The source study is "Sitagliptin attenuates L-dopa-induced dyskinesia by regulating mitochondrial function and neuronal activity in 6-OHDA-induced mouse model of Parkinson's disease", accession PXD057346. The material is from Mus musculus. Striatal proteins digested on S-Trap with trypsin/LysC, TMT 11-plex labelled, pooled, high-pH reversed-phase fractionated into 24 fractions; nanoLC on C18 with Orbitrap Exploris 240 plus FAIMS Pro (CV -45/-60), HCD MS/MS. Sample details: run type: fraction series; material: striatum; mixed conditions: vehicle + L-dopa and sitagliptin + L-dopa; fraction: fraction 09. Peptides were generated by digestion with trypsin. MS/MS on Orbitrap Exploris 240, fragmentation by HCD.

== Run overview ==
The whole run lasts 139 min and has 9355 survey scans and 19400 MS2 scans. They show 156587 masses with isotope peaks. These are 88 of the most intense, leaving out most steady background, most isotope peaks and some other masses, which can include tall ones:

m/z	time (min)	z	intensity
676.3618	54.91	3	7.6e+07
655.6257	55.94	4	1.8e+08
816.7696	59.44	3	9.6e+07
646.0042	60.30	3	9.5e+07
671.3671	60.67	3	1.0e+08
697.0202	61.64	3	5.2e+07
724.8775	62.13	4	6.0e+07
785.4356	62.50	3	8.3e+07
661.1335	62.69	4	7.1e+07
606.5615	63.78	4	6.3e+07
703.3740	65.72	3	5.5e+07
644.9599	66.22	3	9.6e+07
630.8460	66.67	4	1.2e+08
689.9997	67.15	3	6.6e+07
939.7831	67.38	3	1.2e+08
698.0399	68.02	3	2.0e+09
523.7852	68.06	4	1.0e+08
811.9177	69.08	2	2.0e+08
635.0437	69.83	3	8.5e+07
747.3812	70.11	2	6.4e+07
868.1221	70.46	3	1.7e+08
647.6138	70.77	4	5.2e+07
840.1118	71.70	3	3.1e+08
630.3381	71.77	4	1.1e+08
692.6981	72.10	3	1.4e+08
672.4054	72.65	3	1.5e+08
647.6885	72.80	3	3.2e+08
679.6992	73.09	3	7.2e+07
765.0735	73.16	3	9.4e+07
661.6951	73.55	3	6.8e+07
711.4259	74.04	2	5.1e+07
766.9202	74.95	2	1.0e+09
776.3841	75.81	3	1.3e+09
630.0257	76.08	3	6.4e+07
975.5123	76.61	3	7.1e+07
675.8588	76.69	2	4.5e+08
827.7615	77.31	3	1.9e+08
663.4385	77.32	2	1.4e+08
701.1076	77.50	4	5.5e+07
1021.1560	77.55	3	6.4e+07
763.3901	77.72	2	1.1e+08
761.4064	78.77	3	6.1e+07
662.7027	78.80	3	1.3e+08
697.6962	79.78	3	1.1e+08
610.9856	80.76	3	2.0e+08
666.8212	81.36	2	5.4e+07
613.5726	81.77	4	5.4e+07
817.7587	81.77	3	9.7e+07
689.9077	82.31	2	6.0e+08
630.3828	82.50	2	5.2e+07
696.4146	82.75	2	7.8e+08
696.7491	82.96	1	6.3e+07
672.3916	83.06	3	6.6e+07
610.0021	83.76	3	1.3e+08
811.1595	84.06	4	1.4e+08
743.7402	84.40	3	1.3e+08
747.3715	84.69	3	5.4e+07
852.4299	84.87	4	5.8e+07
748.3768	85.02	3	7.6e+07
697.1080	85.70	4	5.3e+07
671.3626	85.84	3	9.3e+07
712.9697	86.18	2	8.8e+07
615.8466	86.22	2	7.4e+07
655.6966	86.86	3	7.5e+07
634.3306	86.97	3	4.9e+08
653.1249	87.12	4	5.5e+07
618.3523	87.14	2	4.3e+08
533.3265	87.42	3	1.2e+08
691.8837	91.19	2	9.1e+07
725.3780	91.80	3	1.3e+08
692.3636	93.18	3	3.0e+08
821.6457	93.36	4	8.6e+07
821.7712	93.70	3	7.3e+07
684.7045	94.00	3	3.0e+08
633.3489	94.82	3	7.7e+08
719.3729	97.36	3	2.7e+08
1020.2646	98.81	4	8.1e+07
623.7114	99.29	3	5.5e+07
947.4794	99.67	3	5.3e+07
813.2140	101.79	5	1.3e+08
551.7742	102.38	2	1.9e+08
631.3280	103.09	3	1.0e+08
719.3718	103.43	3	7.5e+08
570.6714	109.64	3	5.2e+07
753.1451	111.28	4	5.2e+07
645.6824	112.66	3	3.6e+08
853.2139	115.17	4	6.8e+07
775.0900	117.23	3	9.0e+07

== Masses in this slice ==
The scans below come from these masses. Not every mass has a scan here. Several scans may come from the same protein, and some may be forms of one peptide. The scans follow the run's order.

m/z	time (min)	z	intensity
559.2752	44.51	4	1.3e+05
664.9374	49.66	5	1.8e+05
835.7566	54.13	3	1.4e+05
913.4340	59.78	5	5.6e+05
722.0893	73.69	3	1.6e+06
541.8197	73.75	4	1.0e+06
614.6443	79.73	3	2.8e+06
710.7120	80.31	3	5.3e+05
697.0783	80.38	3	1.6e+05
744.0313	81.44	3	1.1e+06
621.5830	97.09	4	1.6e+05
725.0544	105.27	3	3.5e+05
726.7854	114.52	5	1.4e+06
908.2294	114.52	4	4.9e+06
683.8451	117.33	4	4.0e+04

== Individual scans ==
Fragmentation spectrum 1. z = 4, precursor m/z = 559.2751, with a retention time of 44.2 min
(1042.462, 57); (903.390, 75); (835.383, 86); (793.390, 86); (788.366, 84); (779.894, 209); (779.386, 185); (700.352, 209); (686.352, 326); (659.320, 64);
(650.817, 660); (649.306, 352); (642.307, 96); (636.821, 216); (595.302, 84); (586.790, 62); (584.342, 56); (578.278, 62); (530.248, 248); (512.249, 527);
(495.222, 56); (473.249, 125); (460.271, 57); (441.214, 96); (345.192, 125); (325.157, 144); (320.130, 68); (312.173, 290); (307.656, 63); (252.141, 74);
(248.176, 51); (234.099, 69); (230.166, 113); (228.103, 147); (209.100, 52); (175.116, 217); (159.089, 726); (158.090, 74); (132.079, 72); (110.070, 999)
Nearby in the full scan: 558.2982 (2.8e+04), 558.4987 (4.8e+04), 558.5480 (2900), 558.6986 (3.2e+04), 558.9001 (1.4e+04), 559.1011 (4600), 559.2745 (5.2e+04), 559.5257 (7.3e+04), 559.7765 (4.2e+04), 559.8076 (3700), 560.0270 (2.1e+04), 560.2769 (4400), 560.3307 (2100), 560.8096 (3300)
Annotated peaks: 175.116 is y1+ +R; 312.173 is y2+ +H; 441.214 is y3+ +E; 512.249 is y4+ +A; 649.306 is y5+ +H; 325.157 is y5++; 835.383 is y6+ +W; 345.192 is b1+ +[TMT6plex]-D; 473.249 is b2+ +Q; 659.320 is b3+ +W; 788.366 is b4+ +E; 903.390 is b5+ +D; 530.248 is b6++ +R; 586.790 is b7++ +I; 650.817 is b8++ +Q; 700.352 is b9++ +V; 793.390 is b10++ +W; 158.090 is y1-NH3+; 495.222 is y4-NH3+; 1042.462 is b6-NH3+; 578.278 is b7-NH3++; 209.100 is HA internal; 110.070 is imm. H; 159.089 is imm. W; 230.166 is tag ion
Proposed peptides:
1) [TMT6plex]-DQWEDRIQVWHAEHR: near certain, 99%

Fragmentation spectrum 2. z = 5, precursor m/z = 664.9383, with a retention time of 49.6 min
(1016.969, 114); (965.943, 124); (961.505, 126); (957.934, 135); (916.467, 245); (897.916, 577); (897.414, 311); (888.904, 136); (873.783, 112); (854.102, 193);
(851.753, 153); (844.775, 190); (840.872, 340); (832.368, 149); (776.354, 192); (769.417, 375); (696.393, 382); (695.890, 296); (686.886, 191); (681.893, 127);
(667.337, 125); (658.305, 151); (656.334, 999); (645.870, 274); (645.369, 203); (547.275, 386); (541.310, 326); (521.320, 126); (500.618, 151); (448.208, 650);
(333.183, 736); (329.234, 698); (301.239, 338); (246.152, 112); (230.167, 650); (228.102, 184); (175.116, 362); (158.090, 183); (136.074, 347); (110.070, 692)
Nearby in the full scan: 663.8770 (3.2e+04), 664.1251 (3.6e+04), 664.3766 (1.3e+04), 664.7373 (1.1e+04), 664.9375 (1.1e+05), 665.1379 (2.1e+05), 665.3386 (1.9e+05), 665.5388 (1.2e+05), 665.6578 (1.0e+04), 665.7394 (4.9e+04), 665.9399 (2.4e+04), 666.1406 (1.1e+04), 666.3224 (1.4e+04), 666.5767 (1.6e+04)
Annotated peaks: 175.116 is y1+ +R; 246.152 is y2+ +A; 333.183 is y3+ +S; 448.208 is y4+ +D; 547.275 is y5+ +V; 776.354 is y15++; 840.872 is y16++ +E; 897.414 is y17++ +L; 965.943 is y18++ +H; 329.234 is b1+ +[TMT6plex]-V; 541.310 is b3+ +PD; 656.334 is b4+ +D; 769.417 is b5+ +I; 645.369 is b7++ +YK[TMT6plex]; 695.890 is b8++ +T; 158.090 is y1-NH3+; 658.305 is y6-NH3+; 832.368 is y16-NH3++; 888.904 is y17-NH3++; 686.886 is b8-H2O++; 301.239 is a1+; 521.320 is YK[TMT6plex] internal; 961.505 is PDDIYK[TMT6plex] internal; 110.070 is imm. H; 136.074 is imm. Y; 230.167 is tag ion; 645.870 is b7++ isotope; 696.393 is b8++ isotope; 897.916 is y17++ isotope
Proposed peptides:
1) [TMT6plex]-VPDDIYK[TMT6plex]THLENNRFGGSGSQVDSAR: near certain, 99%

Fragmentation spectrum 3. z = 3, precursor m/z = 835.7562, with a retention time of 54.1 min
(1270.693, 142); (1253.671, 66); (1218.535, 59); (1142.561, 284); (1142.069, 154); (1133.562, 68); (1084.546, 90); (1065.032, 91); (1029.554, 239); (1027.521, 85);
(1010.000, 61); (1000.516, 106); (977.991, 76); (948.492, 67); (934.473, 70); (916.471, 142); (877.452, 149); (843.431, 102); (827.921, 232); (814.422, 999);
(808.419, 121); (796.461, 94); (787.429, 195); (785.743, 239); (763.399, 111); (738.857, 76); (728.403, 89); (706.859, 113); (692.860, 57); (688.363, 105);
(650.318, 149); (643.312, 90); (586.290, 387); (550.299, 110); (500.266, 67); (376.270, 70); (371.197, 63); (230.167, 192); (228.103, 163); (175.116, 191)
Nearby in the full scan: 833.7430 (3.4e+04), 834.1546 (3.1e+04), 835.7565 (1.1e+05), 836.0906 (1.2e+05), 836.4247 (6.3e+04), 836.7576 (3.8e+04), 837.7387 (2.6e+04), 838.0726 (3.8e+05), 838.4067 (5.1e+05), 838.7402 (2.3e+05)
Annotated peaks: 175.116 is y1+ +R; 688.363 is y6+; 787.429 is y7+ +V; 916.471 is y8+ +E; 1029.554 is y9+ +L; 1270.693 is y11+ +QI; 843.431 is y15++; 1000.516 is y18++ +SNL; 1065.032 is y19++ +E; 738.857 is b11++; 371.197 is y3-NH3+; 1253.671 is y11-NH3+; 948.492 is y17-NH3++; 643.312 is b4-CH4SO+; 1218.535 is b9-NH3+; 814.422 is parent-CH4SO+++; 230.167 is tag ion
Proposed peptides:
1) [TMT6plex]-M[Oxidation]ESNLSRGDQILEVNSVNVR: very likely, 90%

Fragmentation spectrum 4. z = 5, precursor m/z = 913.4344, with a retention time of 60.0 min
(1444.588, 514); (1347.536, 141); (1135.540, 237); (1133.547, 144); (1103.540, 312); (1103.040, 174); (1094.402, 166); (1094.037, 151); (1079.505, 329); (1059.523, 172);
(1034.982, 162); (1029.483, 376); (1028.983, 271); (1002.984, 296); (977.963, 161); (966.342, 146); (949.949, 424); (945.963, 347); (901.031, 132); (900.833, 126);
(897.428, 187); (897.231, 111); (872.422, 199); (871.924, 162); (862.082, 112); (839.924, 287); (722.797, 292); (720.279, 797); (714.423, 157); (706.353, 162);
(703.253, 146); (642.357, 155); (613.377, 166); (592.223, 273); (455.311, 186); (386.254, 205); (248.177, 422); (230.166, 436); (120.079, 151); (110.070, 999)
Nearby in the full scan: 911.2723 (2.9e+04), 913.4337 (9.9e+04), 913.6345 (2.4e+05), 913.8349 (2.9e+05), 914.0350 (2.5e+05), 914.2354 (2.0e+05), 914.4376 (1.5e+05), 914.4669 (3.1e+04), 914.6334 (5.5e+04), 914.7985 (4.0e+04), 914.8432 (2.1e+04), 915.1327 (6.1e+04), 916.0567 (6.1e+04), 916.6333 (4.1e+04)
Annotated peaks: none made
Proposed peptides: none found

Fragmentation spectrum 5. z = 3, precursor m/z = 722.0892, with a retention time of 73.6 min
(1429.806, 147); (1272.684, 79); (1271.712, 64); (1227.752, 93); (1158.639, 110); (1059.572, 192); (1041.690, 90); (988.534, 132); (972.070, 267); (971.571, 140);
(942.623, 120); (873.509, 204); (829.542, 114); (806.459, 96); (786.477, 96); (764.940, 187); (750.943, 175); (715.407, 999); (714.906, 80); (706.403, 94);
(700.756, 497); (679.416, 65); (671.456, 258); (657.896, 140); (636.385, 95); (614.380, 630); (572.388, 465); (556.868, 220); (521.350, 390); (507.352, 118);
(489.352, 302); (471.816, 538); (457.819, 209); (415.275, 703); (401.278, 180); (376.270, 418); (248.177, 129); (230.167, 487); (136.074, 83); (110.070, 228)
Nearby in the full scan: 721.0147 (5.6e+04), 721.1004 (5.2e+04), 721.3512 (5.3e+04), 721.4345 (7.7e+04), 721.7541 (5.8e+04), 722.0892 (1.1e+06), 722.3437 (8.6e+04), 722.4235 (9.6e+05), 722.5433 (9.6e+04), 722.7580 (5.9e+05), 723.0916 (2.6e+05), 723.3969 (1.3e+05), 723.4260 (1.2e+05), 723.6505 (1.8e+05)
Annotated peaks: 376.270 is y1+ +K[TMT6plex]; 489.352 is y2+ +L; 636.385 is y3+ +M[Oxidation]; 829.542 is b3+ +[TMT6plex]-LK[TMT6plex]E; 415.275 is b3++; 942.623 is b4+ +I; 471.816 is b4++; 1041.690 is b5+ +V; 521.350 is b5++; 556.868 is b6++ +A; 1227.752 is b7+ +D; 614.380 is b7++; 657.896 is b8++ +S; 1429.806 is b9+ +D; 715.407 is b9++; 764.940 is b10++ +V; 572.388 is y3-CH4SO+; 671.456 is y4-CH4SO+; 786.477 is y5-CH4SO+; 873.509 is y6-CH4SO+; 988.534 is y7-CH4SO+; 1059.572 is y8-CH4SO+; 1158.639 is y9-CH4SO+; 706.403 is b9-H2O++; 700.756 is parent-CH4SO+++; 230.167 is tag ion
Proposed peptides:
1) [TMT6plex]-LK[TMT6plex]EIVADSDVM[Oxidation]LK[TMT6plex]: near certain, 99%

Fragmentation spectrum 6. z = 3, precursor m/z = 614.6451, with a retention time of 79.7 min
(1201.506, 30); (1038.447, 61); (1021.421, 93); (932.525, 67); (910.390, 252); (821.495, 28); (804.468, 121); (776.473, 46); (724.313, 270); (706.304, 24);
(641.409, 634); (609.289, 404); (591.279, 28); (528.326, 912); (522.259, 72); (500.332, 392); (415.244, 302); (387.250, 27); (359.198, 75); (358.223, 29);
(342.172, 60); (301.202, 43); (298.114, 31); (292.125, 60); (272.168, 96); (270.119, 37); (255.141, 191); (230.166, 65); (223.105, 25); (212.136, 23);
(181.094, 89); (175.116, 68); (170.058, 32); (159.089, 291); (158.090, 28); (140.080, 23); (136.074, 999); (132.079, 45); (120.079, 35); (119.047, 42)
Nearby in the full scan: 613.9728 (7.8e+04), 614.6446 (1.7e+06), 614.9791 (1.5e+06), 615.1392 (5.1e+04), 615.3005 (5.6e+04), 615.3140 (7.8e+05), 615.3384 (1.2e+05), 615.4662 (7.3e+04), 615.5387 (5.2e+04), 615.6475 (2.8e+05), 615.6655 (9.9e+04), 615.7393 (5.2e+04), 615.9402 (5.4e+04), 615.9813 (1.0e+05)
Annotated peaks: 175.116 is y1+ +R; 272.168 is y2+ +P; 359.198 is y3+ +S; 522.259 is y4+ +Y; 609.289 is y5+ +S; 724.313 is y6+ +D; 910.390 is y7+ +W; 1038.447 is y8+ +Q; 1201.506 is y9+ +Y; 301.202 is b1+ +[TMT6plex]-A; 358.223 is b2+ +G; 415.244 is b3+ +G; 528.326 is b4+ +L; 641.409 is b5+ +I; 804.468 is b6+ +Y; 932.525 is b7+ +Q; 158.090 is y1-NH3+; 255.141 is y2-NH3+; 342.172 is y3-NH3+; 591.279 is y5-H2O+; 706.304 is y6-H2O+; 1021.421 is y8-NH3+; 387.250 is a3+; 500.332 is a4+; 776.473 is a6+; 292.125 is YQ internal; 136.074 is imm. Y; 159.089 is imm. W; 230.166 is tag ion
Proposed peptides:
1) [TMT6plex]-AGGLIYQWDSYSPR: near certain, 99%

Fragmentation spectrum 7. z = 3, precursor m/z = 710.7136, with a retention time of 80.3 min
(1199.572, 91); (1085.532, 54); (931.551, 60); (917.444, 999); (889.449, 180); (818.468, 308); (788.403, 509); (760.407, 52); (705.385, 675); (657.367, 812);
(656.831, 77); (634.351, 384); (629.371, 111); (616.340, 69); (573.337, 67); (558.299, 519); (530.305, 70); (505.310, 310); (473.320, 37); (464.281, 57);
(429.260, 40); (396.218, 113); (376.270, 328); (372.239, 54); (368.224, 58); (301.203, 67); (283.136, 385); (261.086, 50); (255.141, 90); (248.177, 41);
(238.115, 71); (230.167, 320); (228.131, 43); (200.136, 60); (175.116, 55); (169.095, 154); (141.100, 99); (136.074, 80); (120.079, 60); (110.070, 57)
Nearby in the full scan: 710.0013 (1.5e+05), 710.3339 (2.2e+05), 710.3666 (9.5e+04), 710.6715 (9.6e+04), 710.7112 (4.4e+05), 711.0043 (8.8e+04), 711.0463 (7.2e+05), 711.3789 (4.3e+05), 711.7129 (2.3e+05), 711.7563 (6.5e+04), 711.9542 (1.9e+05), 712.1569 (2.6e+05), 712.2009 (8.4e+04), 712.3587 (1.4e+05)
Annotated peaks: 376.270 is y1+ +K[TMT6plex]; 505.310 is y2+ +E; 634.351 is y3+ +E; 705.385 is y4+ +A; 818.468 is y5+ +L; 931.551 is y6+ +L; 301.203 is b1+ +[TMT6plex]-A; 372.239 is b2+ +A; 429.260 is b3+ +G; 558.299 is b4+ +E; 657.367 is b5+ +V; 788.403 is b6+ +M; 917.444 is b7+ +E; 1085.532 is b9+ +PA; 1199.572 is b10+ +N; 616.340 is y3-H2O+; 530.305 is a4+; 629.371 is a5+; 760.407 is a6+; 889.449 is a7+; 141.100 is PA-CO internal; 169.095 is PA internal; 200.136 is NL-CO internal; 228.131 is NL internal; 261.086 is ME internal; 283.136 is PAN internal; 396.218 is PANL internal; 230.167 is tag ion
Proposed peptides:
1) [TMT6plex]-AAGEVMEPANLLAEEK[TMT6plex]: near certain, 99%

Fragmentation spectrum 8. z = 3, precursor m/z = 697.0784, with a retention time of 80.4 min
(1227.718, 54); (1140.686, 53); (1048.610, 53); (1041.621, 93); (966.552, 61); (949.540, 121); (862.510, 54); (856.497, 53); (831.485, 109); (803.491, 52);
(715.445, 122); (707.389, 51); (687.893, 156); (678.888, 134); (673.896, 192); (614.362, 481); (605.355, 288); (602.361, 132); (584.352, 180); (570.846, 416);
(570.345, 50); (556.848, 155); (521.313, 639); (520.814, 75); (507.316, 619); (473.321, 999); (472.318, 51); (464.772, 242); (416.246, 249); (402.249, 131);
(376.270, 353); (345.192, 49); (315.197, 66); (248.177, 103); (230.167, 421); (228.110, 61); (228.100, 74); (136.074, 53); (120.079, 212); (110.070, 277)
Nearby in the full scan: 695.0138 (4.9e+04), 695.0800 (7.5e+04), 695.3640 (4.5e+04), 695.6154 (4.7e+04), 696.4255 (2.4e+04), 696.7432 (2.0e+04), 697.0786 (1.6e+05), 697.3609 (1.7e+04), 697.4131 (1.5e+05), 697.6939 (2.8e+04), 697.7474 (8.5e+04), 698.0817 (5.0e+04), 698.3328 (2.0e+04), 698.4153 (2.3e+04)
Annotated peaks: 376.270 is y1+ +K[TMT6plex]; 473.321 is y2+ +P; 602.361 is y3+ +E; 715.445 is y4+ +L; 862.510 is y5+ +F; 949.540 is y6+ +S; 1048.610 is y7+ +V; 345.192 is b1+ +[TMT6plex]-D; 831.485 is b3+ +K[TMT6plex]E; 416.246 is b3++; 464.772 is b4++ +P; 1041.621 is b5+ +L; 521.313 is b5++; 1140.686 is b6+ +V; 570.846 is b6++; 1227.718 is b7+ +S; 614.362 is b7++; 687.893 is b8++ +F; 584.352 is y3-H2O+; 605.355 is b7-H2O++; 678.888 is b8-H2O++; 803.491 is a3+; 120.079 is imm. F; 230.167 is tag ion
Proposed peptides:
1) [TMT6plex]-DK[TMT6plex]EPLVSFLEPK[TMT6plex]: near certain, 99%

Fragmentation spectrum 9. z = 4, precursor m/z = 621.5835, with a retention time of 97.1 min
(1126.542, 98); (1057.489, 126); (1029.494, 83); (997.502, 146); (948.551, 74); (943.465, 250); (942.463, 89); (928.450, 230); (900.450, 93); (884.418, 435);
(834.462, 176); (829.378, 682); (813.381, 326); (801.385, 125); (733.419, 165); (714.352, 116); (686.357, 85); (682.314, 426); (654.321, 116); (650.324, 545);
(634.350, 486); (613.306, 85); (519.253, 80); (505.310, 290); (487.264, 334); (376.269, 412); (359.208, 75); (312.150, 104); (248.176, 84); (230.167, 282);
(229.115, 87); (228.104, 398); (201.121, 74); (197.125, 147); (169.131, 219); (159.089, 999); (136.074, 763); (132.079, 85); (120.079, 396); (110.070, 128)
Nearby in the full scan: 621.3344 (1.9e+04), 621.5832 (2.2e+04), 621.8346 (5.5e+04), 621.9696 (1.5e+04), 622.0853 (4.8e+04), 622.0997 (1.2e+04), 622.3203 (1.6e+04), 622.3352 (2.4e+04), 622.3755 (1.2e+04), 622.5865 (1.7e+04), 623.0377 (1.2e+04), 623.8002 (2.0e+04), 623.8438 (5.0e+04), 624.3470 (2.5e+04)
Annotated peaks: 376.269 is y1+ +K[TMT6plex]; 505.310 is y2+ +E; 634.350 is y3+ +E; 733.419 is y4+ +V; 834.462 is y5+ +T; 359.208 is b1+ +[TMT6plex]-E; 487.264 is b2+ +Q; 650.324 is b3+ +Y; 813.381 is b4+ +Y; 884.418 is b5+ +A; 997.502 is b6+ +I; 1126.542 is b7+ +E; 312.150 is VDP internal; 136.074 is imm. Y; 230.167 is tag ion
Proposed peptides:
1) [TMT6plex]-EQYYAIEVDPVLTVEEK[TMT6plex]: very likely, 90%

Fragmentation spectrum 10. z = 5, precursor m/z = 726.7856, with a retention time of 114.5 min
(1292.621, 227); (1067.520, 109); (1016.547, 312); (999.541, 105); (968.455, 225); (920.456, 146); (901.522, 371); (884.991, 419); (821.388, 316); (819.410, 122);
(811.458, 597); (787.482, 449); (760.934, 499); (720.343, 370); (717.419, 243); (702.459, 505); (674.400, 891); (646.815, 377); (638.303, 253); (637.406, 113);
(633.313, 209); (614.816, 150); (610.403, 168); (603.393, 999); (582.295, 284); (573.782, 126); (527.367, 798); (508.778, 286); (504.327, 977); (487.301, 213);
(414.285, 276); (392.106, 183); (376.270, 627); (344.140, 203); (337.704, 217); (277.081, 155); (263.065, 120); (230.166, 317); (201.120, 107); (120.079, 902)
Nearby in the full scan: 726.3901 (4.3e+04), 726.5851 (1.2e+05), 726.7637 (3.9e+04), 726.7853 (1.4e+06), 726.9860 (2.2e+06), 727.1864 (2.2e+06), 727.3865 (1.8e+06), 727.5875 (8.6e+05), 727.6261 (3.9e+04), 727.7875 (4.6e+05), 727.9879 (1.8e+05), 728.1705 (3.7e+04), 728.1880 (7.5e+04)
Annotated peaks: 376.270 is y1+ +K[TMT6plex]; 504.327 is y2+ +Q; 603.393 is y3+ +V; 702.459 is y4+ +V; 637.406 is y7++ +K[TMT6plex]DV; 717.419 is y8++ +C[Carbamidomethyl]; 760.934 is y9++ +S; 811.458 is y10++ +T; 884.991 is y11++ +F; 414.285 is b2+ +[TMT6plex]-LA; 527.367 is b3+ +L; 674.400 is b4+ +M[Oxidation]; 787.482 is b5+ +L; 901.522 is b6+ +N; 1016.547 is b7+ +D; 1292.621 is b9+ +M[Oxidation]E; 487.301 is y2-NH3+; 610.403 is b4-CH4SO+; 263.065 is DM[Oxidation] internal; 277.081 is M[Oxidation]E internal; 344.140 is VED internal; 392.106 is DM[Oxidation]E internal; 633.313 is C[Carbamidomethyl]K[TMT6plex]D internal; 720.343 is SC[Carbamidomethyl]K[TMT6plex]D internal; 120.079 is imm. F; 230.166 is tag ion
Proposed peptides:
1) [TMT6plex]-LALM[Oxidation]LNDM[Oxidation]ELVEDIFTSC[Carbamidomethyl]K[TMT6plex]DVVVQK[TMT6plex]: near certain, 99%

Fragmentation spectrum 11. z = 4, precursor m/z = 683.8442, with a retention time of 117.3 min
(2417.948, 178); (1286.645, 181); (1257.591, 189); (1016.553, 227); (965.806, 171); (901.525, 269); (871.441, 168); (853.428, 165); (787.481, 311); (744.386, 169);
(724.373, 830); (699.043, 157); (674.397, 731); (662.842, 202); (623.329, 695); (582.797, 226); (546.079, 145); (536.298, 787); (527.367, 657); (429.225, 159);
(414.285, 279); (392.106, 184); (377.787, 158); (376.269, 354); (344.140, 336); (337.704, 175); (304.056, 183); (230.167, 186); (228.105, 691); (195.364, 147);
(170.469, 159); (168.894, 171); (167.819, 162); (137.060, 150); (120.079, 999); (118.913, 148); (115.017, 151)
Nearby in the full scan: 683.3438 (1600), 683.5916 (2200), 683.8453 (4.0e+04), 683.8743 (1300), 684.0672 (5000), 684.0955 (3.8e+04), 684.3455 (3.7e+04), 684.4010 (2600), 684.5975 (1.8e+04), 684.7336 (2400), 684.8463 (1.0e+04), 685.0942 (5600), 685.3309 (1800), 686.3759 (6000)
Compared with scan 10, the neutral mass is about 897.54 Da lighter. Recurring here: scan 10's b2+, b3+, b4+, b5+, b6+, b7+ and y1+.
Annotated peaks: 376.269 is y1+ +K[TMT6plex]; 536.298 is y2+ +C[Carbamidomethyl]; 623.329 is y3+ +S; 724.373 is y4+ +T; 871.441 is y5+ +F; 414.285 is b2+ +[TMT6plex]-LA; 527.367 is b3+ +L; 674.397 is b4+ +M[Oxidation]; 787.481 is b5+ +L; 901.525 is b6+ +N; 1016.553 is b7+ +D; 853.428 is y5-H2O+; 344.140 is VED internal; 392.106 is DM[Oxidation]E internal; 120.079 is imm. F; 230.167 is tag ion
Proposed peptides:
1) [TMT6plex]-LALM[Oxidation]LNDM[Oxidation]ELVEDIFTSC[Carbamidomethyl]K[TMT6plex]: near certain, 99%

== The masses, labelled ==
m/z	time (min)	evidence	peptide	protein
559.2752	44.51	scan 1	[TMT6plex]-DQWEDRIQVWHAEHR	Ezr
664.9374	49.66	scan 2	[TMT6plex]-VPDDIYK[TMT6plex]THLENNRFGGSGSQVDSAR	Psmd2
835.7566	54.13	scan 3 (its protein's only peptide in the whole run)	[TMT6plex]-M[Oxidation]ESNLSRGDQILEVNSVNVR	Pdzd2 (rests on one peptide)
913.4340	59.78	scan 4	unknown	-
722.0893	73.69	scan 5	[TMT6plex]-LK[TMT6plex]EIVADSDVM[Oxidation]LK[TMT6plex]	Nt5c3a
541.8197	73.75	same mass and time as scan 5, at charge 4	[TMT6plex]-LK[TMT6plex]EIVADSDVM[Oxidation]LK[TMT6plex]	Nt5c3a
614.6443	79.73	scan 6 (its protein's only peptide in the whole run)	[TMT6plex]-AGGLIYQWDSYSPR	Trappc4 (rests on one peptide)
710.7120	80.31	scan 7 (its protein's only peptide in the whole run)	[TMT6plex]-AAGEVMEPANLLAEEK[TMT6plex]	Atp6v1d (rests on one peptide)
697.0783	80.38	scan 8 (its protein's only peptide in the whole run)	[TMT6plex]-DK[TMT6plex]EPLVSFLEPK[TMT6plex]	Zfhx3 (rests on one peptide)
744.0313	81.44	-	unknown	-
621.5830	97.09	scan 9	[TMT6plex]-EQYYAIEVDPVLTVEEK[TMT6plex]	Nt5c3a
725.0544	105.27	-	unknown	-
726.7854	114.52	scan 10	[TMT6plex]-LALM[Oxidation]LNDM[Oxidation]ELVEDIFTSC[Carbamidomethyl]K[TMT6plex]DVVVQK[TMT6plex]	Psmd2
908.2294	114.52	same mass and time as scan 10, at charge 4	[TMT6plex]-LALM[Oxidation]LNDM[Oxidation]ELVEDIFTSC[Carbamidomethyl]K[TMT6plex]DVVVQK[TMT6plex]	Psmd2
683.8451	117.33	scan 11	[TMT6plex]-LALM[Oxidation]LNDM[Oxidation]ELVEDIFTSC[Carbamidomethyl]K[TMT6plex]	Psmd2

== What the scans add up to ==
- Scans 2, 10 and 11: 3 peptides of 26S proteasome non-ATPase regulatory subunit 2 (Psmd2, Q8VDM4). These scans cover residues 268-292 and 344-369 of its 908 residues.
- Scans 5 and 9: 2 peptides of Cytosolic 5'-nucleotidase 3A (Nt5c3a, Q9D020). These scans cover residues 124-140 and 165-177 of its 331 residues.